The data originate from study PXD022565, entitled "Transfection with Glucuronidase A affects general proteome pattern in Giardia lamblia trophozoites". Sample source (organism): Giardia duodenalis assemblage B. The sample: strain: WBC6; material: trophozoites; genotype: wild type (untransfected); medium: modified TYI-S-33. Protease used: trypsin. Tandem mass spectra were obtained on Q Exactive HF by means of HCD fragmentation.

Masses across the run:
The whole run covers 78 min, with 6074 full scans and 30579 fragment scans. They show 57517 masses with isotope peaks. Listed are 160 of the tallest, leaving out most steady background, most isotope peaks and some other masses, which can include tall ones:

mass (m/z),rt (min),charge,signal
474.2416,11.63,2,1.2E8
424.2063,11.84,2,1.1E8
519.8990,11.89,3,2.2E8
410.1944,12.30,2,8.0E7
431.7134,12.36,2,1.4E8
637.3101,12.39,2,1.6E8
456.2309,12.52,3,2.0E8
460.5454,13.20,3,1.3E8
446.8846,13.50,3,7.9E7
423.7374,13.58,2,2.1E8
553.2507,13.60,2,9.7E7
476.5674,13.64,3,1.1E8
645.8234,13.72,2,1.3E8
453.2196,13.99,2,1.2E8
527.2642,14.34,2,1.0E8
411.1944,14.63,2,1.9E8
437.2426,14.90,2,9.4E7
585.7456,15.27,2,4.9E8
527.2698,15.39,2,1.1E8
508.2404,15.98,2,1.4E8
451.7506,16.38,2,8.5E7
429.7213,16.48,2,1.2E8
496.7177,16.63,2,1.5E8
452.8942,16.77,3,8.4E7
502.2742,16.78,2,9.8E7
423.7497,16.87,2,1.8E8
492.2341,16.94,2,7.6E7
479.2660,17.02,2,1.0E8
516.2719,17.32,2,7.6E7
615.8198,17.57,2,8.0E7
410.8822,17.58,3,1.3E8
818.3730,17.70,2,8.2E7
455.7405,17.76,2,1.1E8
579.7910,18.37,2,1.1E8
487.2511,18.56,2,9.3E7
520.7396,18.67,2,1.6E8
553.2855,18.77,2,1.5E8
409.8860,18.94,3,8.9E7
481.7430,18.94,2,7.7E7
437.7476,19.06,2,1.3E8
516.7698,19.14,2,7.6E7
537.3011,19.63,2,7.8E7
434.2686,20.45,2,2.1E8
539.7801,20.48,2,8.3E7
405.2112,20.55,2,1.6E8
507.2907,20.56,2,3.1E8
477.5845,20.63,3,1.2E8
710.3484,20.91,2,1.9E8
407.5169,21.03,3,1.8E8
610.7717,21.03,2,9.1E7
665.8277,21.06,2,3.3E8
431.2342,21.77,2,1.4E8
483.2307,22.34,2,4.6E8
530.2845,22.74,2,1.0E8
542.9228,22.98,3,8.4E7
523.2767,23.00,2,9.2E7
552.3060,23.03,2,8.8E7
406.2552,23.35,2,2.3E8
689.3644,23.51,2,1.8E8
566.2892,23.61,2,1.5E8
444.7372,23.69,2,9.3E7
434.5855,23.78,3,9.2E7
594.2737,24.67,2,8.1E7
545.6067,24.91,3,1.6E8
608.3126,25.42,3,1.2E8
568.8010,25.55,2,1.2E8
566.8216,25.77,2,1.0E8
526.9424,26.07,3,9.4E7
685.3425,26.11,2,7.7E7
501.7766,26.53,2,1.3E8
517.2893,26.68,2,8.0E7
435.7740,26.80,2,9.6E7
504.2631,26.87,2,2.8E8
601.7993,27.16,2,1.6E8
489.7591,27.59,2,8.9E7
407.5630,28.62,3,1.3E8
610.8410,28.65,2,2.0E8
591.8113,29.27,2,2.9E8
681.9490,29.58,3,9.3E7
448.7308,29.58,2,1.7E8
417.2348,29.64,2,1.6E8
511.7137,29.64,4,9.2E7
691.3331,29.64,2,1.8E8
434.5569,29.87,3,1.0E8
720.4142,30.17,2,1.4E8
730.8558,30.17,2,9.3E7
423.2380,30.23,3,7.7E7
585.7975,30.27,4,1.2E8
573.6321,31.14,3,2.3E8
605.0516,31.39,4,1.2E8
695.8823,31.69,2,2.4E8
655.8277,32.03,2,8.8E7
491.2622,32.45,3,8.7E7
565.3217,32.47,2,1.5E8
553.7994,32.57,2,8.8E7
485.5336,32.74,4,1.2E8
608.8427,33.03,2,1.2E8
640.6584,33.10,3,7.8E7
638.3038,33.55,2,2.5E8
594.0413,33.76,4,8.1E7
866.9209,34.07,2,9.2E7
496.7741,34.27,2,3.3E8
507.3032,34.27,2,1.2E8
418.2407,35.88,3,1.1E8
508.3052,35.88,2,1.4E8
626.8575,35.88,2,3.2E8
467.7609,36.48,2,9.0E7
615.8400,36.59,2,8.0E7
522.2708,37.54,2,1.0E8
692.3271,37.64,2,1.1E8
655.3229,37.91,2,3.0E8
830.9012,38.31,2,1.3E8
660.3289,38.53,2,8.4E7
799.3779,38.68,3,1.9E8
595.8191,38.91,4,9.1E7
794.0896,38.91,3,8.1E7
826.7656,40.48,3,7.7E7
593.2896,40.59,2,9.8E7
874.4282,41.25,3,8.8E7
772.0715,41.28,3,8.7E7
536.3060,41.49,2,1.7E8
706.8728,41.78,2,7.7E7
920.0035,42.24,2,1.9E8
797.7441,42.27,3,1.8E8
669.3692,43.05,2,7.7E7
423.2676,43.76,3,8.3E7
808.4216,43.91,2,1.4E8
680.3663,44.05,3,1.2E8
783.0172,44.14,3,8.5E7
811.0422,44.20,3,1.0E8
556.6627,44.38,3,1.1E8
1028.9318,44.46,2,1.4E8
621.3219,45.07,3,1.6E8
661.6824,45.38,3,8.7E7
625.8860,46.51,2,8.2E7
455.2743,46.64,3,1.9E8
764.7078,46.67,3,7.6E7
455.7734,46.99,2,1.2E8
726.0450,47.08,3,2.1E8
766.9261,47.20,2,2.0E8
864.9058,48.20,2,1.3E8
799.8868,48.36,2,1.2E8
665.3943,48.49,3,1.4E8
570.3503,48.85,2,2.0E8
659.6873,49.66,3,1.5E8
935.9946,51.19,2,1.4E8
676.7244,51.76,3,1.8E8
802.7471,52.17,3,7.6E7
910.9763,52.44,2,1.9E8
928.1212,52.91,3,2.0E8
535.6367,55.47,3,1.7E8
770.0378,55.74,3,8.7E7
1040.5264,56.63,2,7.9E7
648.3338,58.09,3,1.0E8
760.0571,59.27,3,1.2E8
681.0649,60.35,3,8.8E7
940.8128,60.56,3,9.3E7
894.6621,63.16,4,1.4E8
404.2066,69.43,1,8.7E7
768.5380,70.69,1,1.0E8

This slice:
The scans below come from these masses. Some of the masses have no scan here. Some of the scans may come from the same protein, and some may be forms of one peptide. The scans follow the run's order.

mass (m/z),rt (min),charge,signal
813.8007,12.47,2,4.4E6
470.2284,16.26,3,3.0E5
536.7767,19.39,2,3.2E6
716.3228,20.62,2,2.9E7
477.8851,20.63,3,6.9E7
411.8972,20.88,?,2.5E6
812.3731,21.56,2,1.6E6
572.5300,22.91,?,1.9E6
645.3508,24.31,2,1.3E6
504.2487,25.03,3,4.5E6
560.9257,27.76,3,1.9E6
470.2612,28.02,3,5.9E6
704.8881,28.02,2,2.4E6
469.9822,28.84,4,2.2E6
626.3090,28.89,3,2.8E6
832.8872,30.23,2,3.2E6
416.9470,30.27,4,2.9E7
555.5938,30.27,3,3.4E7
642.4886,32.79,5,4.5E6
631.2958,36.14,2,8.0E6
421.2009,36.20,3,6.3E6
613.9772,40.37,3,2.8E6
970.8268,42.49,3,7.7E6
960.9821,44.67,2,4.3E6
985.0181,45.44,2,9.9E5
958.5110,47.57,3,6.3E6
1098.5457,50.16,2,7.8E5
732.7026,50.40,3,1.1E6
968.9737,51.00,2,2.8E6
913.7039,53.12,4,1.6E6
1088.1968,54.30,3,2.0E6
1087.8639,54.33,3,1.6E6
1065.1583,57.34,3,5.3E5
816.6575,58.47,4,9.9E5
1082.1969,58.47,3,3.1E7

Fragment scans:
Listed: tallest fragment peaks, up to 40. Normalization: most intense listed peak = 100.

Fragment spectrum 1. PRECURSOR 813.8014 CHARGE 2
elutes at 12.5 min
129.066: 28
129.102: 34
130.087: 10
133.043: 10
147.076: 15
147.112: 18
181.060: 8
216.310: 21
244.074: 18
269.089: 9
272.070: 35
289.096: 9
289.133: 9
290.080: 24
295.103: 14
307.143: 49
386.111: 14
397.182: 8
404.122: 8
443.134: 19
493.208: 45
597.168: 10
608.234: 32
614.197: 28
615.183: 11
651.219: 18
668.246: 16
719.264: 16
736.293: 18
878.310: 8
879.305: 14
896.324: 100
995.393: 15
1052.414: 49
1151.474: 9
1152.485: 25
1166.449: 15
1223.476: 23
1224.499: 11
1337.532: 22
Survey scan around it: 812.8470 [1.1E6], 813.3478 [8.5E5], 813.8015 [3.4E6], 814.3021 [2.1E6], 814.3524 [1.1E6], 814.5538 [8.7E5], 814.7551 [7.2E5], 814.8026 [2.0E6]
Ions assigned: 147.112 -> y1, 307.143 -> y2, 493.208 -> y4, 608.234 -> y5, 736.293 -> y6, 896.324 -> y7, 995.393 -> y8, 1052.414 -> y9, 1166.449 -> y10, 1223.476 -> y11, 1337.532 -> y12, 290.080 -> b2, 404.122 -> b3, 129.102 -> y1-H2O, 130.087 -> y1-NH3, 289.133 -> y2-H2O, 719.264 -> y6-NH3, 878.310 -> y7-H2O, 879.305 -> y7-NH3, 272.070 -> b2-H2O, 386.111 -> b3-H2O, 443.134 -> b4-H2O, 614.197 -> b6-H2O, 615.183 -> b6-NH3, 289.096 -> internal-C(cam)Q, 133.043 -> C(cam) immonium
Plausible peptides:
* EC(cam)NGNGVC(cam)QDGEC(cam)K (secure, 99%)

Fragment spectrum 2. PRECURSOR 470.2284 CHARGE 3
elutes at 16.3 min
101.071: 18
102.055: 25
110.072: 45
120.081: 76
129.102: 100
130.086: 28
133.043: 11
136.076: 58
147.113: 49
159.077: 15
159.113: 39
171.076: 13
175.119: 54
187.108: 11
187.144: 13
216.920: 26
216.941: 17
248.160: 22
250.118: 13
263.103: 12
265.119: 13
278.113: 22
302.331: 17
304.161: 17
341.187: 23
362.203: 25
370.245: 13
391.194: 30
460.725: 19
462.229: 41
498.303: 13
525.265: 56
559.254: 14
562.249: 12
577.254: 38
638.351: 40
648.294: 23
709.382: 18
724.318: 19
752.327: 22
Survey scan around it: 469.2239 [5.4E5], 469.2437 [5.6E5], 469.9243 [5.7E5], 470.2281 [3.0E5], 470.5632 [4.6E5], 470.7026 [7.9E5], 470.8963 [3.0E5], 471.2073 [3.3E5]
Ions assigned: 175.119 -> y1, 304.161 -> y2, 562.249 -> y4, 391.194 -> b3, 648.294 -> b5, 101.071 -> Q immonium, 102.055 -> E immonium, 136.076 -> Y immonium
Plausible peptides:
* INYEQAKEEER (secure, 99%)
Likely also present: KQIQNSAIYNTK (3+, m/z 469.92): 147.113 -> y1, 248.160 -> y2, 362.203 -> y3, 370.245 -> b3, 498.303 -> b4, 525.265 -> y4, 638.351 -> y5

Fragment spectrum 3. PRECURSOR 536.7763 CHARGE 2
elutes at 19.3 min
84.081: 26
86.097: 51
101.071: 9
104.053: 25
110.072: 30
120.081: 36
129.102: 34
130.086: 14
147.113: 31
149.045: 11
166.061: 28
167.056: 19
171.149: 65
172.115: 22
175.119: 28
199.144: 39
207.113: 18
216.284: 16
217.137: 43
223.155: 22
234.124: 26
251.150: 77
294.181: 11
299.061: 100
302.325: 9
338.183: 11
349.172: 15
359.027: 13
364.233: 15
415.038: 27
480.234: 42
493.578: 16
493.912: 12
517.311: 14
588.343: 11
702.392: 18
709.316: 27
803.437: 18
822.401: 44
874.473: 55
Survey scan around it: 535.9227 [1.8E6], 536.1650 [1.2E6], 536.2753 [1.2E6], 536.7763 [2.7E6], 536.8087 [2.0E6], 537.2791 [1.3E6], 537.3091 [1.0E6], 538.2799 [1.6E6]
Ions assigned: 147.113 -> y1, 349.172 -> y3, 709.316 -> y6, 822.401 -> y7, 480.234 -> y8++, 251.150 -> b2, 364.233 -> b3, 129.102 -> y1-H2O, 130.086 -> y1-NH3, 223.155 -> a2, 84.081 -> K-NH3 immonium, 86.097 -> L/I immonium, 101.071 -> Q immonium, 104.053 -> M immonium, 110.072 -> H immonium
Plausible peptides:
* LHLTQMSDK (secure, 99%)
Likely also present: VVATNASLAAR (2+, m/z 536.81): 175.119 -> y1, 199.144 -> b2, 517.311 -> y5, 588.343 -> y6, 702.392 -> y7, 803.437 -> y8, 874.473 -> y9

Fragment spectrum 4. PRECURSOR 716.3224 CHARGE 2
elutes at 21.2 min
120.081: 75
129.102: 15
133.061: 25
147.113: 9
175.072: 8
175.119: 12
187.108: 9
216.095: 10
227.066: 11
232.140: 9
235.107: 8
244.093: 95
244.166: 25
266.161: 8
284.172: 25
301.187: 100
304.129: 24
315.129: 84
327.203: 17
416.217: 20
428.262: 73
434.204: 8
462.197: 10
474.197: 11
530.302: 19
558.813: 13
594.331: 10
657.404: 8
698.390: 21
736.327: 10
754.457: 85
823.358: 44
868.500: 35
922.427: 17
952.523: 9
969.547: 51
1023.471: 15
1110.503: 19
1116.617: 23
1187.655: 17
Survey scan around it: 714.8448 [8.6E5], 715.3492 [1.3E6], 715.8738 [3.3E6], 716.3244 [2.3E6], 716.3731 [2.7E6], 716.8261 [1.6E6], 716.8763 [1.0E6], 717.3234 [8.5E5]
Ions assigned: 147.113 -> y1, 284.172 -> y2, 736.327 -> y6, 823.358 -> y7, 922.427 -> y8, 1023.471 -> y9, 1110.503 -> y10, 175.072 -> b2, 129.102 -> y1-H2O, 266.161 -> y2-H2O, 304.129 -> b3-H2O, 120.081 -> F immonium
Plausible peptides:
* SSFSTVSSYSDHK (secure, 99%)
Likely also present: DQAFTNPTKPVGR (2+, m/z 715.87): 175.119 -> y1, 232.140 -> y2, 244.093 -> b2, 315.129 -> b3, 428.262 -> y4, 462.197 -> b4, 657.404 -> y6, 754.457 -> y7, 868.500 -> y8, 969.547 -> y9, 1116.617 -> y10, 1187.655 -> y11

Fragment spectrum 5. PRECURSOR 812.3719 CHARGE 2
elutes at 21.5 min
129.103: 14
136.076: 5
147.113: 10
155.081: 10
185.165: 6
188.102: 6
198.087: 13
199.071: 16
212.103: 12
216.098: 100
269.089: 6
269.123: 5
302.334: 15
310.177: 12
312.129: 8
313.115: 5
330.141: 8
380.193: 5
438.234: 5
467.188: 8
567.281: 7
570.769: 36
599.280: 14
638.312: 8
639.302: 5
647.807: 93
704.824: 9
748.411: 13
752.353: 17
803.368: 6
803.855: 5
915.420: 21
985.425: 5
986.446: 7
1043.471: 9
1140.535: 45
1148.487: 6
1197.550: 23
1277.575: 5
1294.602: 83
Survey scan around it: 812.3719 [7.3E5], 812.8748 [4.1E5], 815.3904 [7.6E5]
Ions assigned: 147.113 -> y1, 310.177 -> y2, 438.234 -> y3, 567.281 -> y4, 638.312 -> y5, 752.353 -> y6, 915.420 -> y7, 1043.471 -> y9, 1140.535 -> y10, 570.769 -> y10++, 1197.550 -> y11, 599.280 -> y11++, 1294.602 -> y12, 647.807 -> y12++, 704.824 -> y13++, 216.098 -> b2, 330.141 -> b3, 129.103 -> y1-H2O, 1277.575 -> y12-NH3, 639.302 -> y12-NH3++, 198.087 -> b2-H2O, 199.071 -> b2-NH3, 312.129 -> b3-H2O, 313.115 -> b3-NH3, 467.188 -> b5-NH3, 188.102 -> a2, 803.368 -> p-H2O++, 803.855 -> p-NH3++, 155.081 -> internal-PG, 212.103 -> internal-NP, 269.123 -> internal-NPG, 380.193 -> internal-PGPGA, 136.076 -> Y immonium
Plausible peptides:
* NTNPGPGAYNAEQYK (secure, 99%)

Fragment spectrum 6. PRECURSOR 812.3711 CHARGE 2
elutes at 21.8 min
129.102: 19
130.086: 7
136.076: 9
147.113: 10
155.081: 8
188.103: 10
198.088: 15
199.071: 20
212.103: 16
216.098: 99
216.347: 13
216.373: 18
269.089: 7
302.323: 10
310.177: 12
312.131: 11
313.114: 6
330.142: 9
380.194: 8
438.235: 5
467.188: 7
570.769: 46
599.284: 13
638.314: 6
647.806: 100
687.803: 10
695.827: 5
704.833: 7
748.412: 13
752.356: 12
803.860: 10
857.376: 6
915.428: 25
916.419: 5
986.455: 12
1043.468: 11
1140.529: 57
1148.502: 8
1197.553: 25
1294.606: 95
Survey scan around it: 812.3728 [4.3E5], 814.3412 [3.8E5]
The same precursor as scan 5 and at about the same time. Shared peaks include scan 5's y9, y10, y10++, y11, y11++, y12, y12++ and y13++.
Ions assigned: 147.113 -> y1, 310.177 -> y2, 438.235 -> y3, 638.314 -> y5, 752.356 -> y6, 915.428 -> y7, 986.455 -> y8, 1043.468 -> y9, 1140.529 -> y10, 570.769 -> y10++, 1197.553 -> y11, 599.284 -> y11++, 1294.606 -> y12, 647.806 -> y12++, 704.833 -> y13++, 216.098 -> b2, 330.142 -> b3, 129.102 -> y1-H2O, 130.086 -> y1-NH3, 695.827 -> y13-H2O++, 198.088 -> b2-H2O, 199.071 -> b2-NH3, 312.131 -> b3-H2O, 313.114 -> b3-NH3, 467.188 -> b5-NH3, 188.103 -> a2, 803.860 -> p-NH3++, 155.081 -> internal-PG, 212.103 -> internal-NP, 380.194 -> internal-PGPGA, 136.076 -> Y immonium
Plausible peptides:
* NTNPGPGAYNAEQYK (secure, 99%)

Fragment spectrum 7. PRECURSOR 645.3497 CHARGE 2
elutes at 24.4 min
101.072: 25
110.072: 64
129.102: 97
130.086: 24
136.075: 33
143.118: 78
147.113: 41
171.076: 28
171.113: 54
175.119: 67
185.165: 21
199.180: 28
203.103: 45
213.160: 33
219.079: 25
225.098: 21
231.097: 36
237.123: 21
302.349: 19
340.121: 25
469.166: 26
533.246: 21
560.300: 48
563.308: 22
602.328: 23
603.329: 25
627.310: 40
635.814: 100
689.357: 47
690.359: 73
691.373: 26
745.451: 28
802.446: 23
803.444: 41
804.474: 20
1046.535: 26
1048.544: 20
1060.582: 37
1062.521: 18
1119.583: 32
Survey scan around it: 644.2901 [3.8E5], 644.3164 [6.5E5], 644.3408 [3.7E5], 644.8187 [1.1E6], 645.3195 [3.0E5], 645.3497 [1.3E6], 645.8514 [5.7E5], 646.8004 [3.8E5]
Ions assigned: 147.113 -> y1, 563.308 -> y5, 804.474 -> y7, 1048.544 -> y9, 1119.583 -> y10, 560.300 -> y10++, 171.113 -> b2, 129.102 -> y1-H2O, 130.086 -> y1-NH3, 143.118 -> a2
Plausible peptides:
* AVADELKSESLK (probable, 90%)

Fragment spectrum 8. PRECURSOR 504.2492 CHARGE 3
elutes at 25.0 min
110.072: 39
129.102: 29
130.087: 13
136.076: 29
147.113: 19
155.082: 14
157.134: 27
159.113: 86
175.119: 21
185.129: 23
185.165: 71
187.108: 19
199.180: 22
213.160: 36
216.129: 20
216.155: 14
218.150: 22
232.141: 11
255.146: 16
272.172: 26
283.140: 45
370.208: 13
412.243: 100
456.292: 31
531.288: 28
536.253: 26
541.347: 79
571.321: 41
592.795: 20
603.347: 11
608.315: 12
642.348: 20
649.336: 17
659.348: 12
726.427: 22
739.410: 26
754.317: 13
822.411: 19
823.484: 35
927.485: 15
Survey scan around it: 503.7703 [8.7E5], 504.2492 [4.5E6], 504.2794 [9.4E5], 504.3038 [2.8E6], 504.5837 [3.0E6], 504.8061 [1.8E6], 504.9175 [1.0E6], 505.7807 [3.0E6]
Ions assigned: 175.119 -> y1, 272.172 -> y2, 456.292 -> y4, 571.321 -> y5, 642.348 -> y6, 739.410 -> y7, 370.208 -> y7++, 927.485 -> y9, 187.108 -> b2, 255.146 -> y2-NH3, 754.317 -> b7-H2O, 159.113 -> a2, 110.072 -> H immonium
Plausible peptides:
* SVMEHSTPADAIPR (secure, 99%)

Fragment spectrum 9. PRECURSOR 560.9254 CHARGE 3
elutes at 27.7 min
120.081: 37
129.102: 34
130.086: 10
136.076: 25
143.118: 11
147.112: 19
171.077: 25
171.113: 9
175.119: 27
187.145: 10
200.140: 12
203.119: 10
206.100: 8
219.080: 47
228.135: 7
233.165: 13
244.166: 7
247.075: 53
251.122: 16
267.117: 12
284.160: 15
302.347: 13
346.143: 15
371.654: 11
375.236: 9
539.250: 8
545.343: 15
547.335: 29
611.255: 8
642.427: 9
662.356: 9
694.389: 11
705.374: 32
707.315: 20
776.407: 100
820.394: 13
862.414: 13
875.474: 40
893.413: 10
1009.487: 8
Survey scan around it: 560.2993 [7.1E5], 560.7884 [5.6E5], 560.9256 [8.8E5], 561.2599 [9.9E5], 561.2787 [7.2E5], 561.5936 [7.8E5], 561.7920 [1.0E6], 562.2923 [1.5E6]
Ions assigned: 147.112 -> y1, 244.166 -> y2, 547.335 -> y4, 662.356 -> y5, 776.407 -> y6, 875.474 -> y7, 129.102 -> y1-H2O, 130.086 -> y1-NH3, 251.122 -> a2, 120.081 -> F immonium
Plausible peptides:
* MFQDHM(ox)VNDFRPK (favoured, 70%)
* M(ox)FQDHMVNDFRPK (outside chance, 30%)
These differ only in where the modification sits.
Likely also present: DMVAC(cam)AVVTR (2+, m/z 561.28): 175.119 -> y1, 247.075 -> b2, 346.143 -> b3, 375.236 -> y3, 545.343 -> y5, 705.374 -> y6

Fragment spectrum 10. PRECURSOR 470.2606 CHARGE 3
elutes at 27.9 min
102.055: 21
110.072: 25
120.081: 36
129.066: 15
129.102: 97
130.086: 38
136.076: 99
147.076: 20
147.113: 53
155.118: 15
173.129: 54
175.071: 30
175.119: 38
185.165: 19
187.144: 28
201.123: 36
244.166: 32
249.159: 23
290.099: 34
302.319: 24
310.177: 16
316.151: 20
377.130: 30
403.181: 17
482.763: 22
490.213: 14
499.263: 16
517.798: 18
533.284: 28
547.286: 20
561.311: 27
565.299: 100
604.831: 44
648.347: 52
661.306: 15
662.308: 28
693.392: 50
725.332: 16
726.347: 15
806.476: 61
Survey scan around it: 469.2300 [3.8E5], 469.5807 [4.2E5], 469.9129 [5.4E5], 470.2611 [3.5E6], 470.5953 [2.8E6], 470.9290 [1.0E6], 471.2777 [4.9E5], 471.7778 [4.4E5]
Ions assigned: 147.113 -> y1, 310.177 -> y2, 565.299 -> y5, 693.392 -> y6, 806.476 -> y7, 517.798 -> y9++, 561.311 -> y10++, 604.831 -> y11++, 648.347 -> y12++, 201.123 -> b2, 490.213 -> b5, 129.102 -> y1-H2O, 130.086 -> y1-NH3, 147.076 -> y2-NH3++, 547.286 -> y5-H2O, 173.129 -> a2, 175.071 -> internal-SS, 290.099 -> internal-SSD, 316.151 -> internal-SDI, 377.130 -> internal-SSSD, 403.181 -> internal-SSDI, 136.076 -> Y immonium
Plausible peptides:
* LSSSDIIKPSAYK (secure, 99%)

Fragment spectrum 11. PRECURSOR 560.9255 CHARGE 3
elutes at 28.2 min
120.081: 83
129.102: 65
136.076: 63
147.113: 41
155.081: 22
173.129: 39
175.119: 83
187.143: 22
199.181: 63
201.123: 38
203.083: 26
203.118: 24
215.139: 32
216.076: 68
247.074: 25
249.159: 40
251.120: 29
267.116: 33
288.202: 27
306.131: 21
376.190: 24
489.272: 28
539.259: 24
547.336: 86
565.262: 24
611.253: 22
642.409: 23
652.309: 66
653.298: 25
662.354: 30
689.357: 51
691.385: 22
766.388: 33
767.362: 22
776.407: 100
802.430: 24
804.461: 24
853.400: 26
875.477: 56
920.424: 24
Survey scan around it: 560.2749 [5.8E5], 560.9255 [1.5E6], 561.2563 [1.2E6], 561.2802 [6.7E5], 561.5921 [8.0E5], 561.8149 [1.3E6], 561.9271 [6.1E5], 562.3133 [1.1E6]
Ions assigned: 147.113 -> y1, 547.336 -> y4, 662.354 -> y5, 776.407 -> y6, 875.477 -> y7, 767.362 -> y12++, 129.102 -> y1-H2O, 611.253 -> b5-CH4SO, 267.116 -> a2, 120.081 -> F immonium
Plausible peptides:
* M(ox)FQDHMVNDFRPK (favoured, 65%)
* MFQDHM(ox)VNDFRPK (outside chance, 35%)
These differ only in where the modification sits.

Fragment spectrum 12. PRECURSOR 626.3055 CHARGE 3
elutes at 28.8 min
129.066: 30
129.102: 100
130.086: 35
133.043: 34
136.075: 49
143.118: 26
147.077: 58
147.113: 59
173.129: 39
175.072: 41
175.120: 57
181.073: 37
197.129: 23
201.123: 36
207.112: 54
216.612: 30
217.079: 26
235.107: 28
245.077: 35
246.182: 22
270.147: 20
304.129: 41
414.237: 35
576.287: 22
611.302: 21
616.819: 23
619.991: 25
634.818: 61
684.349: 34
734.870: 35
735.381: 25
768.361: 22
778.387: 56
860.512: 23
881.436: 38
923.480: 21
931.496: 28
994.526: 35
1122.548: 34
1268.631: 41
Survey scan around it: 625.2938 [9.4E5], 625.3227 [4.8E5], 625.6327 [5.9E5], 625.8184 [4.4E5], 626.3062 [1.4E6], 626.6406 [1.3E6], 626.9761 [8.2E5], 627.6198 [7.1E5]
Against scan 4, the neutral mass is about 445.26 Da heavier. The peaks in common include that scan's b2 and y1. Moved by the same mass: scan 4's y7 to 1268.631 (y11 here).
Ions assigned: 147.113 -> y1, 246.182 -> y2, 931.496 -> y8, 1268.631 -> y11, 634.818 -> y11++, 684.349 -> y12++, 734.870 -> y13++, 778.387 -> y14++, 175.072 -> b2, 129.102 -> y1-H2O, 130.086 -> y1-NH3, 304.129 -> b3-H2O, 147.077 -> a2, 136.075 -> Y immonium
Plausible peptides:
* SSFSTVSSYSDHKFAVK (secure, 99%)

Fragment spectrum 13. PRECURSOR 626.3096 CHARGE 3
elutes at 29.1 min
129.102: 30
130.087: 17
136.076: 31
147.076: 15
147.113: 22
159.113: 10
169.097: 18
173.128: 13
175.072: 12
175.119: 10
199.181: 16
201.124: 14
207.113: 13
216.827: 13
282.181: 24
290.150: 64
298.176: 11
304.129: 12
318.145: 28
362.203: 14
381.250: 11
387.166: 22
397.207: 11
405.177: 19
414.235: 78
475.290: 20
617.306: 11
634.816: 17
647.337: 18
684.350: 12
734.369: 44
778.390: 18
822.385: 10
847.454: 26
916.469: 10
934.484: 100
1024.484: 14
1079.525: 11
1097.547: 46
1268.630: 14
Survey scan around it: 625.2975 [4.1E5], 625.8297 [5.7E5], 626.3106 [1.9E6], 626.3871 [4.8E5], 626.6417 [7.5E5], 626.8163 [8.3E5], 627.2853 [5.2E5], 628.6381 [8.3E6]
Same precursor as scan 12 and at about the same time. The peaks in common include scan 12's b2, y1, y11, y11++, y12++ and y14++.
Ions assigned: 147.113 -> y1, 159.113 -> y3++, 1268.630 -> y11, 634.816 -> y11++, 684.350 -> y12++, 778.390 -> y14++, 175.072 -> b2, 129.102 -> y1-H2O, 130.087 -> y1-NH3, 304.129 -> b3-H2O, 147.076 -> a2, 136.076 -> Y immonium
Plausible peptides:
* SSFSTVSSYSDHKFAVK (probable, 90%)

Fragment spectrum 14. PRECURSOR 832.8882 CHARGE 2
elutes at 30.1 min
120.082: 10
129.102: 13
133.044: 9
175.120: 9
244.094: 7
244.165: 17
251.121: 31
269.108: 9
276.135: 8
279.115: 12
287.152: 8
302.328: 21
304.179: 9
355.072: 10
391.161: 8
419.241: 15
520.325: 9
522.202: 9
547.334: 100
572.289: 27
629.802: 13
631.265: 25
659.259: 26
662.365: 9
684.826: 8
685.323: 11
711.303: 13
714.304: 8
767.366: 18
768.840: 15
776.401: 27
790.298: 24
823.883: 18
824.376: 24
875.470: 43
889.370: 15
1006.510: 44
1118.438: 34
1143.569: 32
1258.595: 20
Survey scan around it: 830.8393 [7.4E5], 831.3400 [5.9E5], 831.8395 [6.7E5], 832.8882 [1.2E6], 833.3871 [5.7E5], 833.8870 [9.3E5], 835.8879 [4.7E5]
Ions assigned: 244.165 -> y2, 547.334 -> y4, 662.365 -> y5, 776.401 -> y6, 875.470 -> y7, 1006.510 -> y8, 1143.569 -> y9, 572.289 -> y9++, 1258.595 -> y10, 629.802 -> y10++, 767.366 -> y12++, 279.115 -> b2, 522.202 -> b4, 659.259 -> b5, 790.298 -> b6, 889.370 -> b7, 1118.438 -> b9, 711.303 -> b11++, 129.102 -> y1-H2O, 684.826 -> y11-H2O++, 685.323 -> y11-NH3++, 251.121 -> a2, 631.265 -> a5, 823.883 -> p-H2O++, 824.376 -> p-NH3++, 244.094 -> internal-QD, 269.108 -> internal-HM, 276.135 -> internal-FQ, 304.179 -> internal-FR, 391.161 -> internal-FQD, 120.082 -> F immonium
Plausible peptides:
* MFQDHMVNDFRPK (secure, 99%)

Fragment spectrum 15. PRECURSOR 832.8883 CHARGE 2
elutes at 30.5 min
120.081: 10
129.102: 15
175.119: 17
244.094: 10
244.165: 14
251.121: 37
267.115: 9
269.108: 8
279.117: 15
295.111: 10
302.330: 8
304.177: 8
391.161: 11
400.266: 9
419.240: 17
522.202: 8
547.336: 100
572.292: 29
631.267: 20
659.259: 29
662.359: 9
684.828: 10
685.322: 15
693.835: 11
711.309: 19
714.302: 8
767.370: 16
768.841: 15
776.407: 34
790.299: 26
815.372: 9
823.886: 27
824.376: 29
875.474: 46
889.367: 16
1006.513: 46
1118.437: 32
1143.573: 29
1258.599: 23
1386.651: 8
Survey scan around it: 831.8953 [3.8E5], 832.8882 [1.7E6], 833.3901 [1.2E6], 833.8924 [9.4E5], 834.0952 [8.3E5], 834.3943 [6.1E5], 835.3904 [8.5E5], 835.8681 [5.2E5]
Same precursor as scan 14 and at about the same time. Shared peaks include that scan's y5, y6, y7, y8, y9, y9++, y10 and y12++.
Ions assigned: 244.165 -> y2, 400.266 -> y3, 547.336 -> y4, 662.359 -> y5, 776.407 -> y6, 875.474 -> y7, 1006.513 -> y8, 1143.573 -> y9, 572.292 -> y9++, 1258.599 -> y10, 1386.651 -> y11, 693.835 -> y11++, 767.370 -> y12++, 279.117 -> b2, 522.202 -> b4, 659.259 -> b5, 790.299 -> b6, 889.367 -> b7, 1118.437 -> b9, 711.309 -> b11++, 129.102 -> y1-H2O, 684.828 -> y11-H2O++, 685.322 -> y11-NH3++, 251.121 -> a2, 631.267 -> a5, 823.886 -> p-H2O++, 824.376 -> p-NH3++, 244.094 -> internal-QD, 269.108 -> internal-HM, 304.177 -> internal-FR, 391.161 -> internal-FQD, 120.081 -> F immonium
Plausible peptides:
* MFQDHMVNDFRPK (secure, 99%)

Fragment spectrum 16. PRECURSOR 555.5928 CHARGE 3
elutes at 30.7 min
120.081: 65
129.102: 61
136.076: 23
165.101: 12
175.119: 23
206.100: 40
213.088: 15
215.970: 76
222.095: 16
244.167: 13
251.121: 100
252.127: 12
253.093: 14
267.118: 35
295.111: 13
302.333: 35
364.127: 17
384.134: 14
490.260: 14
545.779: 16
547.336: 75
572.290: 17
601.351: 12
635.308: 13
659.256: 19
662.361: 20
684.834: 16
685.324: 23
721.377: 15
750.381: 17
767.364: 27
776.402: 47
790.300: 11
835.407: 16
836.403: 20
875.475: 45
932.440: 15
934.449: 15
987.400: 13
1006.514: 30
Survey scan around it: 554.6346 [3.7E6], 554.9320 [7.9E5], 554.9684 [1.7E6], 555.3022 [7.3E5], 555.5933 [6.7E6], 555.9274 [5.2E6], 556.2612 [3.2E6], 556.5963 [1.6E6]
The same neutral mass as scan 14, at another charge. Shared peaks include scan 14's y2, y4, y5, y6, y7, y8, y9++ and y12++.
Ions assigned: 244.167 -> y2, 547.336 -> y4, 662.361 -> y5, 776.402 -> y6, 875.475 -> y7, 1006.514 -> y8, 572.290 -> y9++, 767.364 -> y12++, 659.256 -> b5, 790.300 -> b6, 129.102 -> y1-H2O, 684.834 -> y11-H2O++, 685.324 -> y11-NH3++, 251.121 -> a2, 253.093 -> internal-DH, 384.134 -> internal-DHM, 120.081 -> F immonium
Plausible peptides:
* MFQDHMVNDFRPK (secure, 99%)

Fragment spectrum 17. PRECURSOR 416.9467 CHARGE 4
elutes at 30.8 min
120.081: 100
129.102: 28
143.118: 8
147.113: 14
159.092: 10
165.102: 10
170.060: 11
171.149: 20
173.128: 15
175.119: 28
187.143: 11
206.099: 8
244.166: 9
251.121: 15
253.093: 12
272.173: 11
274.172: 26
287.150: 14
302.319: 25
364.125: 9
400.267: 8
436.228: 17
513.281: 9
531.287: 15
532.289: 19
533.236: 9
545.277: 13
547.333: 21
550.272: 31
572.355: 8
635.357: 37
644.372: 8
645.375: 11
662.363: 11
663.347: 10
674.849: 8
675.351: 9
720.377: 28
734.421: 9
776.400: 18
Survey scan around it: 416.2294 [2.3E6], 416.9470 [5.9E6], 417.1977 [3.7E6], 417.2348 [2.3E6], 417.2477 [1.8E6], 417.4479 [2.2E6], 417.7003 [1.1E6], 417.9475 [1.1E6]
Same neutral mass as scan 16, in a different charge state and at about the same time. Recurring here: that scan's y2, y4, y5 and y6.
Ions assigned: 147.113 -> y1, 244.166 -> y2, 400.267 -> y3, 547.333 -> y4, 274.172 -> y4++, 662.363 -> y5, 776.400 -> y6, 129.102 -> y1-H2O, 251.121 -> a2, 120.081 -> F immonium
Plausible peptides:
* MFQDHMVNDFRPK (secure, 99%)

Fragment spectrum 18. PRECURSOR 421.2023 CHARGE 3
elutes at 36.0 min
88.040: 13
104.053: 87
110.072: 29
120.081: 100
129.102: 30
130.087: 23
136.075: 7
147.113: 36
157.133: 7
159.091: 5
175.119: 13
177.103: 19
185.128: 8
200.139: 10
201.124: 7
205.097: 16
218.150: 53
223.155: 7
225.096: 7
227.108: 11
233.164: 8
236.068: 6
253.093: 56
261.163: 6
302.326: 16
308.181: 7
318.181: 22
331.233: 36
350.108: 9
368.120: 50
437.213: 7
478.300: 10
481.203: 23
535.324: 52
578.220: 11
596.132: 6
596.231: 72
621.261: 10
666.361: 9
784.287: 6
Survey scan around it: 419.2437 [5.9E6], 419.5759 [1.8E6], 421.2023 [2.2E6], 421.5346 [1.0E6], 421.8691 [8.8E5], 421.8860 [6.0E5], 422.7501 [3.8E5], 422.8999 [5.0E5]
Ions assigned: 147.113 -> y1, 218.150 -> y2, 331.233 -> y3, 478.300 -> y4, 535.324 -> y5, 666.361 -> y6, 253.093 -> b2, 368.120 -> b3, 481.203 -> b4, 596.231 -> b5, 784.287 -> b7, 129.102 -> y1-H2O, 130.087 -> y1-NH3, 200.139 -> y2-H2O, 201.124 -> y2-NH3, 350.108 -> b3-H2O, 578.220 -> b5-H2O, 88.040 -> a1, 225.096 -> a2, 157.133 -> internal-LA-CO, 177.103 -> internal-GF-CO, 185.128 -> internal-LA, 205.097 -> internal-GF, 318.181 -> internal-GFL, 104.053 -> M immonium, 110.072 -> H immonium, 120.081 -> F immonium
Plausible peptides:
* DHDIDMGFLAK (secure, 99%)

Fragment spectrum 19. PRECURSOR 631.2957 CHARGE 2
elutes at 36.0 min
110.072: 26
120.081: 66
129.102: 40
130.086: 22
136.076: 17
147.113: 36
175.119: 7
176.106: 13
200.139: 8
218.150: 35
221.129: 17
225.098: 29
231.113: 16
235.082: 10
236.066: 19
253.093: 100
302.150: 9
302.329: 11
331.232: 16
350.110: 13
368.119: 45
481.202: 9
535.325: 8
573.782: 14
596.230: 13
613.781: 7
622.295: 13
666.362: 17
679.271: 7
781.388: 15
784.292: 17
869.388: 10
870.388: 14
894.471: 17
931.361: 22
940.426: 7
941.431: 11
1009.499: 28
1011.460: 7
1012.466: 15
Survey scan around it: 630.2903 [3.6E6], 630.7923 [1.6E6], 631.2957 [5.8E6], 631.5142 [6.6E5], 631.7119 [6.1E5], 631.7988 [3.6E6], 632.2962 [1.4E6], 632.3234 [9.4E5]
The same neutral mass as scan 18, in a different charge state and at about the same time. Recurring here: that scan's b4, b5, b7, y1, y2, y3, y5 and y6.
Ions assigned: 147.113 -> y1, 218.150 -> y2, 331.232 -> y3, 535.325 -> y5, 666.362 -> y6, 781.388 -> y7, 894.471 -> y8, 1009.499 -> y9, 573.782 -> y10++, 253.093 -> b2, 368.119 -> b3, 481.202 -> b4, 596.230 -> b5, 784.292 -> b7, 931.361 -> b8, 129.102 -> y1-H2O, 130.086 -> y1-NH3, 200.139 -> y2-H2O, 235.082 -> b2-H2O, 350.110 -> b3-H2O, 225.098 -> a2, 622.295 -> p-H2O++, 110.072 -> H immonium, 120.081 -> F immonium
Plausible peptides:
* DHDIDMGFLAK (secure, 99%)

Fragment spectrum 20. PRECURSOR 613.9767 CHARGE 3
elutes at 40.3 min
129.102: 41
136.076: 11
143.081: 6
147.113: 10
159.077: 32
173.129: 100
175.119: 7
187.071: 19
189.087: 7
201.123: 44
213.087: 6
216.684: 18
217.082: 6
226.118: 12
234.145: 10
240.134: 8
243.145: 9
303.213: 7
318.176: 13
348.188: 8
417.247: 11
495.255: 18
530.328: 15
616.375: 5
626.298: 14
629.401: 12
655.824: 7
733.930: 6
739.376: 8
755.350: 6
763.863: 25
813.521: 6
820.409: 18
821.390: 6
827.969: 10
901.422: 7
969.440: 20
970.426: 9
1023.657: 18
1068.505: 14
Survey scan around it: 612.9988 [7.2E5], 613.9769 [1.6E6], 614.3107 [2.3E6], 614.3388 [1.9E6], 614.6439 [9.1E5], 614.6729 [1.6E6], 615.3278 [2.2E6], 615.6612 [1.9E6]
Ions assigned: 147.113 -> y1, 234.145 -> y2, 348.188 -> y3, 495.255 -> y4, 626.298 -> y5, 739.376 -> y6, 969.440 -> y8, 1068.505 -> y9, 655.824 -> y11++, 763.863 -> y13++, 820.409 -> y14++, 201.123 -> b2, 129.102 -> y1-H2O, 755.350 -> y13-NH3++, 173.129 -> a2, 189.087 -> internal-SE-CO, 217.082 -> internal-SE, 243.145 -> internal-NK
Plausible peptides:
* SLISENKVDDLMFNSK (secure, 99%)

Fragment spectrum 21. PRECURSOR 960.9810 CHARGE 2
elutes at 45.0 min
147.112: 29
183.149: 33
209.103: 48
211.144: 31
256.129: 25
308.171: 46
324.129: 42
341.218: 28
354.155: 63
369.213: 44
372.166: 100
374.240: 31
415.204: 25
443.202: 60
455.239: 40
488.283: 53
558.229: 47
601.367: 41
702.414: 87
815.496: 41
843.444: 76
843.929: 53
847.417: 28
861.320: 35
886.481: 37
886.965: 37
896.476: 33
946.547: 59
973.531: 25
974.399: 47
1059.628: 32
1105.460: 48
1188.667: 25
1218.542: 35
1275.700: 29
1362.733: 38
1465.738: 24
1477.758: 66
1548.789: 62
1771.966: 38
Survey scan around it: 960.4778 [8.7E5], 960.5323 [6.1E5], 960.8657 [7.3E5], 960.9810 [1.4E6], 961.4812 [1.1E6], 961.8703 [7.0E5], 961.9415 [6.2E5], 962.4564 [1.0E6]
Ions assigned: 147.112 -> y1, 374.240 -> y3, 488.283 -> y4, 601.367 -> y5, 702.414 -> y6, 815.496 -> y7, 946.547 -> y8, 1059.628 -> y9, 1188.667 -> y10, 1275.700 -> y11, 1362.733 -> y12, 1477.758 -> y13, 1548.789 -> y14, 372.166 -> b3, 443.202 -> b4, 558.229 -> b5, 1105.460 -> b10, 1218.542 -> b11, 354.155 -> b3-H2O, 209.103 -> internal-HA, 324.129 -> internal-HAD
Plausible peptides:
* FSHADSSEIMITLNNLK at M+1 (secure, 99%)

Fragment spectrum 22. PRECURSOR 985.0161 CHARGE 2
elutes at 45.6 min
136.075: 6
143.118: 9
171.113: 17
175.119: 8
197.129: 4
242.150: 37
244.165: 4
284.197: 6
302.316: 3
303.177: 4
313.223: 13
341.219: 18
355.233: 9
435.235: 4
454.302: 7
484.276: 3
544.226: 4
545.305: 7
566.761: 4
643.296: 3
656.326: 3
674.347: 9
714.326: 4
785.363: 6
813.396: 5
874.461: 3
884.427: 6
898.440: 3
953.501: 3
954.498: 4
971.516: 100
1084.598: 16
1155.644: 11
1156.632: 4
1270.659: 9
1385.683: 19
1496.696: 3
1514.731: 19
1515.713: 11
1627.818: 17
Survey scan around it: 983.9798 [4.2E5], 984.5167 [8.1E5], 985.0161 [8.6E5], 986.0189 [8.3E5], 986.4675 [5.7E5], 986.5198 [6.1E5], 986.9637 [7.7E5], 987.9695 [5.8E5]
Ions assigned: 175.119 -> y1, 303.177 -> y2, 545.305 -> y4, 674.347 -> y5, 874.461 -> y7, 971.516 -> y8, 1084.598 -> y9, 1155.644 -> y10, 1270.659 -> y11, 1385.683 -> y12, 1514.731 -> y13, 1627.818 -> y14, 171.113 -> b2, 242.150 -> b3, 341.219 -> b4, 454.302 -> b5, 813.396 -> b8, 884.427 -> b9, 953.501 -> y8-H2O, 954.498 -> y8-NH3, 143.118 -> a2, 313.223 -> a4, 284.197 -> internal-AVL
Plausible peptides:
* AVAVLEDDALPTVEEIQR at M+1 (secure, 99%)

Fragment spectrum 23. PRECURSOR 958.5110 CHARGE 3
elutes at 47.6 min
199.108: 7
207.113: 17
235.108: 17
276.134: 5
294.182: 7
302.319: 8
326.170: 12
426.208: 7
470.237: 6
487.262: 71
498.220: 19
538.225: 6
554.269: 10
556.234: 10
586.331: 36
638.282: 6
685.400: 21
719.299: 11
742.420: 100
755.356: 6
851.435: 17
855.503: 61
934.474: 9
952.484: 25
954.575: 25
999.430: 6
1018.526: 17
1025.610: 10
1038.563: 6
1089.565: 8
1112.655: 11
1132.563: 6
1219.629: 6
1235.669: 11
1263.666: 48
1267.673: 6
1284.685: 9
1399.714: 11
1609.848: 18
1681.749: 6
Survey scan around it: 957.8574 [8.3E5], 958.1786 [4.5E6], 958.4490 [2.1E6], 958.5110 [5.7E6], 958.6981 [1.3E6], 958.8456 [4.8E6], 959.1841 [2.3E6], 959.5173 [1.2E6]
Ions assigned: 487.262 -> y5, 586.331 -> y6, 685.400 -> y7, 742.420 -> y8, 855.503 -> y9, 954.575 -> y10, 1025.610 -> y11, 1112.655 -> y12, 1284.685 -> y14, 1399.714 -> y15, 1609.848 -> y17, 426.208 -> b4, 554.269 -> b5, 851.435 -> b8, 952.484 -> b9, 1263.666 -> b12, 470.237 -> y5-NH3, 1267.673 -> y14-NH3, 934.474 -> b9-H2O, 1132.563 -> b11-H2O, 1235.669 -> a12, 199.108 -> internal-PT, 326.170 -> internal-PLD, 498.220 -> internal-PLDGD
Plausible peptides:
* GRPDQPTVTPTLPLDGDSAVLGVVPGSAR at M+1 (secure, 99%)

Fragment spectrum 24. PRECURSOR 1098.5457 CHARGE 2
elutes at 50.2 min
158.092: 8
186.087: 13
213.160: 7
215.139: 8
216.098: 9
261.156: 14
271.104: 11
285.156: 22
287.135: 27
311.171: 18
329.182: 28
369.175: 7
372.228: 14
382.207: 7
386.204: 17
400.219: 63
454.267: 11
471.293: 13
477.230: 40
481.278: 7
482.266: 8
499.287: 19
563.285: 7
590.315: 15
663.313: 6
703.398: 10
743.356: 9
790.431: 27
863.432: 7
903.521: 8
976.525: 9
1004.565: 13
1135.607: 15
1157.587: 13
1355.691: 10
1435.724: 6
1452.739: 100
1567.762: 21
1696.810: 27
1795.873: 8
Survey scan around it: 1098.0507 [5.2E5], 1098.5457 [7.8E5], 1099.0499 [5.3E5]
Ions assigned: 261.156 -> y2, 477.230 -> y4, 590.315 -> y5, 703.398 -> y6, 790.431 -> y7, 903.521 -> y8, 1004.565 -> y9, 1135.607 -> y10, 1355.691 -> y12, 1452.739 -> y13, 1567.762 -> y14, 1696.810 -> y15, 1795.873 -> y16, 215.139 -> b2, 329.182 -> b3, 400.219 -> b4, 499.287 -> b5, 743.356 -> b7, 1435.724 -> y13-NH3, 311.171 -> b3-H2O, 382.207 -> b4-H2O, 481.278 -> b5-H2O, 471.293 -> a5, 158.092 -> internal-NA-CO, 186.087 -> internal-NA, 216.098 -> internal-TN, 285.156 -> internal-NAV, 287.135 -> internal-TNA, 386.204 -> internal-TNAV, 663.313 -> internal-PGYMTL
Plausible peptides:
* LTNAVEDPGYMTLSLISENK at M+1 (secure, 99%)

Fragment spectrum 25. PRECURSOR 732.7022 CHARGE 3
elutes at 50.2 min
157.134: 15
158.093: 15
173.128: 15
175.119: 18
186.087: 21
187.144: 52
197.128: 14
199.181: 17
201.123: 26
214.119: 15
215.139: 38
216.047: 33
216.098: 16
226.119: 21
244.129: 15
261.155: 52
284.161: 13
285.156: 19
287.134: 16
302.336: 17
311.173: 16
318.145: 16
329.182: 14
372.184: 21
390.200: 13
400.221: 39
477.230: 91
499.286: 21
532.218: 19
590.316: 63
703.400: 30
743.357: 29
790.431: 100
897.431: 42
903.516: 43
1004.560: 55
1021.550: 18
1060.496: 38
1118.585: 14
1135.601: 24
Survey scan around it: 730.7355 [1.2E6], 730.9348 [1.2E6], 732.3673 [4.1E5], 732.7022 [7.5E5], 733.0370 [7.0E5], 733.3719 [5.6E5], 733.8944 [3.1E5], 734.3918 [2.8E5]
Ions assigned: 261.155 -> y2, 390.200 -> y3, 477.230 -> y4, 590.316 -> y5, 703.400 -> y6, 790.431 -> y7, 903.516 -> y8, 1004.560 -> y9, 1135.601 -> y10, 215.139 -> b2, 329.182 -> b3, 400.221 -> b4, 499.286 -> b5, 743.357 -> b7, 897.431 -> b9, 1060.496 -> b10, 244.129 -> y2-NH3, 372.184 -> y3-H2O, 1118.585 -> y10-NH3, 197.128 -> b2-H2O, 311.173 -> b3-H2O, 187.144 -> a2, 158.093 -> internal-NA-CO, 173.128 -> internal-LS-CO, 186.087 -> internal-NA, 201.123 -> internal-LS, 216.098 -> internal-TN, 285.156 -> internal-NAV, 287.134 -> internal-TNA, 318.145 -> internal-PGY
Plausible peptides:
* LTNAVEDPGYMTLSLISENK at M+1 (secure, 99%)

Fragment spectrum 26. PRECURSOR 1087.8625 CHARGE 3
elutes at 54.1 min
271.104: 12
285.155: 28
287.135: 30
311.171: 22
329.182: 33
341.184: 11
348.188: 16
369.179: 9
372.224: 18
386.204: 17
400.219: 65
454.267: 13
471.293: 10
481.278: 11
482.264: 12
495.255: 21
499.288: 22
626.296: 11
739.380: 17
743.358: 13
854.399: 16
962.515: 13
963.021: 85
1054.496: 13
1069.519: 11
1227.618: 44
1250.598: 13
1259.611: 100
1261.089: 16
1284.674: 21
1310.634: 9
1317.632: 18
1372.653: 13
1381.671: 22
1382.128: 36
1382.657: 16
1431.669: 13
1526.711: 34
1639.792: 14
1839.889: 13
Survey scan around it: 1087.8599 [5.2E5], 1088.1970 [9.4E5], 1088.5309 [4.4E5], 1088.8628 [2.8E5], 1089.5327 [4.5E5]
Ions assigned: 348.188 -> y3, 495.255 -> y4, 626.296 -> y5, 739.380 -> y6, 854.399 -> y7, 1310.634 -> y11, 1526.711 -> y13, 1639.792 -> y14, 1259.611 -> y22++, 329.182 -> b3, 400.219 -> b4, 499.288 -> b5, 743.358 -> b7, 1227.618 -> y22-CH4SO++, 1250.598 -> y22-H2O++, 1372.653 -> y24-H2O++, 311.171 -> b3-H2O, 481.278 -> b5-H2O, 482.264 -> b5-NH3, 372.224 -> a4, 471.293 -> a5, 285.155 -> internal-NAV, 287.135 -> internal-TNA, 386.204 -> internal-TNAV
Plausible peptides:
* LTNAVEDPGYM(ox)TLSLISENKVDDLMFNSK at M+1 (probable, 90%)

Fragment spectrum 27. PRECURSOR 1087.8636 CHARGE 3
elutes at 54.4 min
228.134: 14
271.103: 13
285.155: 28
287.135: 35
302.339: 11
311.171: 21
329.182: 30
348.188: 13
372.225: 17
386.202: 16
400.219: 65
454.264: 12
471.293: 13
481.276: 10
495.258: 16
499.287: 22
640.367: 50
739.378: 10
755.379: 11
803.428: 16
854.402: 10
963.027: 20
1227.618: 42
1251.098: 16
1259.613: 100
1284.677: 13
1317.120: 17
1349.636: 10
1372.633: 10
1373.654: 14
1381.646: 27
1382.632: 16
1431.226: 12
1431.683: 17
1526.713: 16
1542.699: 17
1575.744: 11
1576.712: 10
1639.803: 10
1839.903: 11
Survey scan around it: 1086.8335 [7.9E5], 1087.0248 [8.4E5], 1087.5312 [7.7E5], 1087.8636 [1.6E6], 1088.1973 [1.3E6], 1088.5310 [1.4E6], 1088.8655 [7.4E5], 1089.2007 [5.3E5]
Ions assigned: 348.188 -> y3, 495.258 -> y4, 739.378 -> y6, 854.402 -> y7, 1526.713 -> y13, 1639.803 -> y14, 1839.903 -> y16, 1259.613 -> y22++, 1317.120 -> y23++, 1381.646 -> y24++, 329.182 -> b3, 400.219 -> b4, 499.287 -> b5, 1227.618 -> y22-CH4SO++, 1251.098 -> y22-NH3++, 1372.633 -> y24-H2O++, 311.171 -> b3-H2O, 481.276 -> b5-H2O, 372.225 -> a4, 471.293 -> a5, 285.155 -> internal-NAV, 287.135 -> internal-TNA, 386.202 -> internal-TNAV
Plausible peptides:
* LTNAVEDPGYM(ox)TLSLISENKVDDLMFNSK at M+1 (probable, 90%)

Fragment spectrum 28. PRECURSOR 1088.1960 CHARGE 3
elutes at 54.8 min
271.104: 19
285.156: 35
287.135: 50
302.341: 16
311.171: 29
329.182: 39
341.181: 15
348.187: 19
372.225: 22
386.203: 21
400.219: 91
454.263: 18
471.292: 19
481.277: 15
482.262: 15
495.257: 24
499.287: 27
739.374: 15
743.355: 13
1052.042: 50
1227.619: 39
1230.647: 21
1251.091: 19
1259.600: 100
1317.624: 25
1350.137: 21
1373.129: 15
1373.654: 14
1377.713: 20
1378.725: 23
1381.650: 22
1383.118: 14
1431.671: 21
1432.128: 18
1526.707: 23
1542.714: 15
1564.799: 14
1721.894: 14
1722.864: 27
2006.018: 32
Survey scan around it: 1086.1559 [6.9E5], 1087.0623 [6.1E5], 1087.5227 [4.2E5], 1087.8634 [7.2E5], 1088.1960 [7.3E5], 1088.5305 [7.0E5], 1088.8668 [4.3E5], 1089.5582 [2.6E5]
Ions assigned: 348.187 -> y3, 495.257 -> y4, 739.374 -> y6, 1526.707 -> y13, 1259.600 -> y22++, 1381.650 -> y24++, 329.182 -> b3, 400.219 -> b4, 499.287 -> b5, 743.355 -> b7, 1227.619 -> y22-CH4SO++, 1251.091 -> y22-NH3++, 1373.129 -> y24-NH3++, 311.171 -> b3-H2O, 481.277 -> b5-H2O, 482.262 -> b5-NH3, 372.225 -> a4, 471.292 -> a5, 285.156 -> internal-NAV, 287.135 -> internal-TNA, 386.203 -> internal-TNAV
Plausible peptides:
* LTNAVEDPGYM(ox)TLSLISENKVDDLMFNSK at M+2 (favoured, 80%)
* LTNAVEDPGYMTLSLISENKVDDLM(ox)FNSK at M+2 (outside chance, 10%)
These differ only in where the modification sits.

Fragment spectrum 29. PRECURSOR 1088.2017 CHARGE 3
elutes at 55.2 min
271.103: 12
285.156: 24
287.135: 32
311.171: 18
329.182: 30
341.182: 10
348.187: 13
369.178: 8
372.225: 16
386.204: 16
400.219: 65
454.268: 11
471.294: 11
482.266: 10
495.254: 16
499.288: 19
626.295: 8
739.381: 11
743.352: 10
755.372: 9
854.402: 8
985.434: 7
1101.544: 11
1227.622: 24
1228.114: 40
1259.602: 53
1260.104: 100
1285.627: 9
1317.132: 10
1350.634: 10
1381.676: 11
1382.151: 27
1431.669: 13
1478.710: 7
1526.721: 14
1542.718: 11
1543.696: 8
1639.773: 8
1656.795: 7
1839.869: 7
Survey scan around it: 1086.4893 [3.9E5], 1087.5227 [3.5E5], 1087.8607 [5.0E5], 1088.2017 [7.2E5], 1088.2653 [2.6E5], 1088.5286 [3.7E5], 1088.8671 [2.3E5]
Ions assigned: 348.187 -> y3, 495.254 -> y4, 626.295 -> y5, 739.381 -> y6, 854.402 -> y7, 1526.721 -> y13, 1639.773 -> y14, 1259.602 -> y22++, 1317.132 -> y23++, 1381.676 -> y24++, 329.182 -> b3, 400.219 -> b4, 499.288 -> b5, 743.352 -> b7, 311.171 -> b3-H2O, 482.266 -> b5-NH3, 372.225 -> a4, 471.294 -> a5, 285.156 -> internal-NAV, 287.135 -> internal-TNA, 386.204 -> internal-TNAV, 1260.104 -> y22++ M+1
Plausible peptides:
* LTNAVEDPGYM(ox)TLSLISENKVDDLMFNSK at M+2 (probable, 85%)

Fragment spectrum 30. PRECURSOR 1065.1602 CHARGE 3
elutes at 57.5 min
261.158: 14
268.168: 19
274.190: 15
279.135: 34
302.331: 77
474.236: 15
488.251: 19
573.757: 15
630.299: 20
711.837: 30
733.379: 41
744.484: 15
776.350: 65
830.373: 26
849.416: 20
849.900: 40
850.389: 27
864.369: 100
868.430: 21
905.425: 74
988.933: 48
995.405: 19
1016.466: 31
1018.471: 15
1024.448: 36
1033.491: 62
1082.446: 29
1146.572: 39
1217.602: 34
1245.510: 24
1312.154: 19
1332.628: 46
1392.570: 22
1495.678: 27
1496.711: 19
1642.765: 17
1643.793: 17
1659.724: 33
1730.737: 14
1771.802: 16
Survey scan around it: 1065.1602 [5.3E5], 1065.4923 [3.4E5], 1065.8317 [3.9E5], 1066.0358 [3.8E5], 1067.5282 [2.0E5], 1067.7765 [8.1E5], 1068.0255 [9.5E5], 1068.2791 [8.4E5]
Ions assigned: 274.190 -> y2, 733.379 -> y5, 905.425 -> y7, 1033.491 -> y8, 1146.572 -> y9, 1217.602 -> y10, 1332.628 -> y11, 1495.678 -> y12, 1642.765 -> y13, 1771.802 -> y14, 849.416 -> b8, 573.757 -> b10++, 630.299 -> b11++, 711.837 -> b12++, 776.350 -> b13++, 849.900 -> b14++, 988.933 -> b16++, 1024.448 -> b17++, 1016.466 -> y8-NH3
Plausible peptides:
* APSHSQQLHC(cam)LYEFYDALQGDSWWVR (secure, 99%)

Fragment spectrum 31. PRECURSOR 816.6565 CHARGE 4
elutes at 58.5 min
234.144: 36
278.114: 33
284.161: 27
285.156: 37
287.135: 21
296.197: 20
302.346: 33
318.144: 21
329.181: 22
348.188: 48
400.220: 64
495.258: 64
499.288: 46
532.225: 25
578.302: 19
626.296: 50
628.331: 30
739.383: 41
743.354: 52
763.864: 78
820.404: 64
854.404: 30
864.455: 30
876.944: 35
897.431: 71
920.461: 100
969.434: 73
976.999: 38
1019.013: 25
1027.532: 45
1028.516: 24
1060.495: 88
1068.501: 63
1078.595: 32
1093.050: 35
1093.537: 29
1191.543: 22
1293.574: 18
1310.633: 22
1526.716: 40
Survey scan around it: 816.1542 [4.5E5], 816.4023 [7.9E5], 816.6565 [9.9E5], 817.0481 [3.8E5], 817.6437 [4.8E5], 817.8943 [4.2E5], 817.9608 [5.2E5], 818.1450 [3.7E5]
Ions assigned: 234.144 -> y2, 348.188 -> y3, 495.258 -> y4, 626.296 -> y5, 739.383 -> y6, 854.404 -> y7, 969.434 -> y8, 1068.501 -> y9, 1310.633 -> y11, 1526.716 -> y13, 763.864 -> y13++, 820.404 -> y14++, 876.944 -> y15++, 920.461 -> y16++, 976.999 -> y17++, 1027.532 -> y18++, 329.181 -> b3, 400.220 -> b4, 499.288 -> b5, 628.331 -> b6, 743.354 -> b7, 897.431 -> b9, 1060.495 -> b10, 1019.013 -> y18-NH3++, 285.156 -> internal-NAV, 287.135 -> internal-TNA, 318.144 -> internal-PGY
Plausible peptides:
* LTNAVEDPGYM(ox)TLSLISENKVDDLMFNSK at M+3 (probable, 90%)

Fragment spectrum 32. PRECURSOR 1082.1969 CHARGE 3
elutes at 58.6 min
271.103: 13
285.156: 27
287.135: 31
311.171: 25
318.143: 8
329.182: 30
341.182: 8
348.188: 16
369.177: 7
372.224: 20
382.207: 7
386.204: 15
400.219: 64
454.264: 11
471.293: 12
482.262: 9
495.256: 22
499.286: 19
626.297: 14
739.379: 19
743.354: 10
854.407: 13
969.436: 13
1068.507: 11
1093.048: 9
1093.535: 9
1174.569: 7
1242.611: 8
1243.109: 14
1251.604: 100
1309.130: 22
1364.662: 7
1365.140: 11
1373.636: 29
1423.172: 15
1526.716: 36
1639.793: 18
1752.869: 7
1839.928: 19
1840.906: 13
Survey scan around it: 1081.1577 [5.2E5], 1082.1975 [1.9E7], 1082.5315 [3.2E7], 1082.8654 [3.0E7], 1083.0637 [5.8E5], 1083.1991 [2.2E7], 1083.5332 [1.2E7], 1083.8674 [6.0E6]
Against scan 20, the neutral mass is about 1404.66 Da heavier. The peaks in common include that scan's y3, y4, y5, y6, y8 and y9.
Ions assigned: 348.188 -> y3, 495.256 -> y4, 626.297 -> y5, 739.379 -> y6, 854.407 -> y7, 969.436 -> y8, 1068.507 -> y9, 1526.716 -> y13, 1639.793 -> y14, 1752.869 -> y15, 1839.928 -> y16, 1093.048 -> y19++, 1174.569 -> y20++, 1251.604 -> y22++, 1309.130 -> y23++, 1373.636 -> y24++, 1423.172 -> y25++, 329.182 -> b3, 400.219 -> b4, 499.286 -> b5, 743.354 -> b7, 1242.611 -> y22-H2O++, 1243.109 -> y22-NH3++, 1365.140 -> y24-NH3++, 311.171 -> b3-H2O, 382.207 -> b4-H2O, 482.262 -> b5-NH3, 372.224 -> a4, 471.293 -> a5, 285.156 -> internal-NAV, 287.135 -> internal-TNA, 318.143 -> internal-PGY, 386.204 -> internal-TNAV
Plausible peptides:
* LTNAVEDPGYMTLSLISENKVDDLMFNSK (secure, 99%)

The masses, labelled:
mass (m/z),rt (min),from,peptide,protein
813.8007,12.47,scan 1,EC(cam)NGNGVC(cam)QDGEC(cam)K,-
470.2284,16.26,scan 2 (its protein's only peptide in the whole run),INYEQAKEEER,Putative Spindle pole protein (A0A132NSS3) (rests on one peptide)
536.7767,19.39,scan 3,LHLTQMSDK,-
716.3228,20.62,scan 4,SSFSTVSSYSDHK,Gamma giardin (A0A132NQX6)
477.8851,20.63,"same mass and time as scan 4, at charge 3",SSFSTVSSYSDHK,Gamma giardin (A0A132NQX6)
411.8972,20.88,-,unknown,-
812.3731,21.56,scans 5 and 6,NTNPGPGAYNAEQYK,-
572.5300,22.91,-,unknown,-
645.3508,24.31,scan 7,AVADELKSESLK,-
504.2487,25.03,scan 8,SVMEHSTPADAIPR,-
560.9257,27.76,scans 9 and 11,MFQDHM(ox)VNDFRPK (site uncertain),Gamma giardin (A0A132NQX6)
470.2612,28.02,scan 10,LSSSDIIKPSAYK,-
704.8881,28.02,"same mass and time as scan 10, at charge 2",LSSSDIIKPSAYK,-
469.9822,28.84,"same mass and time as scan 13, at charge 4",SSFSTVSSYSDHKFAVK,Gamma giardin (A0A132NQX6)
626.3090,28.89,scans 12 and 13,SSFSTVSSYSDHKFAVK,Gamma giardin (A0A132NQX6)
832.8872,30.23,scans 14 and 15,MFQDHMVNDFRPK,Gamma giardin (A0A132NQX6)
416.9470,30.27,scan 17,MFQDHMVNDFRPK,Gamma giardin (A0A132NQX6)
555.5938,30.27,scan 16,MFQDHMVNDFRPK,Gamma giardin (A0A132NQX6)
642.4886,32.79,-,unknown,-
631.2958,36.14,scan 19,DHDIDMGFLAK,-
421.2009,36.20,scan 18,DHDIDMGFLAK,-
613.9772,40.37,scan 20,SLISENKVDDLMFNSK,Gamma giardin (A0A132NQX6)
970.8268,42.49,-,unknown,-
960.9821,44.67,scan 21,FSHADSSEIMITLNNLK at M+1,Gamma giardin (A0A132NQX6)
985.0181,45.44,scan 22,AVAVLEDDALPTVEEIQR at M+1,-
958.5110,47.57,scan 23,GRPDQPTVTPTLPLDGDSAVLGVVPGSAR at M+1,-
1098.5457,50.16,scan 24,LTNAVEDPGYMTLSLISENK at M+1,Gamma giardin (A0A132NQX6)
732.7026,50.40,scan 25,LTNAVEDPGYMTLSLISENK at M+1,Gamma giardin (A0A132NQX6)
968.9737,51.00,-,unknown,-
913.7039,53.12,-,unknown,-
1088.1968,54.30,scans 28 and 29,LTNAVEDPGYM(ox)TLSLISENKVDDLMFNSK at M+2,Gamma giardin (A0A132NQX6)
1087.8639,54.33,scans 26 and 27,LTNAVEDPGYM(ox)TLSLISENKVDDLMFNSK at M+1,Gamma giardin (A0A132NQX6)
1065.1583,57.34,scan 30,APSHSQQLHC(cam)LYEFYDALQGDSWWVR,-
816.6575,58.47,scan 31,LTNAVEDPGYM(ox)TLSLISENKVDDLMFNSK at M+3,Gamma giardin (A0A132NQX6)
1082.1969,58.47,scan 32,LTNAVEDPGYMTLSLISENKVDDLMFNSK,Gamma giardin (A0A132NQX6)

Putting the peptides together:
- Scans 4, 9, 11, 12, 13, 14, 15, 16, 17, 20, 21, 24, 25, 26, 27, 28, 29, 31 and 32: 7 peptides of Gamma giardin (QR46_3560, A0A132NQX6). These scans cover residues 3-19 and 31-89 of its 311 residues.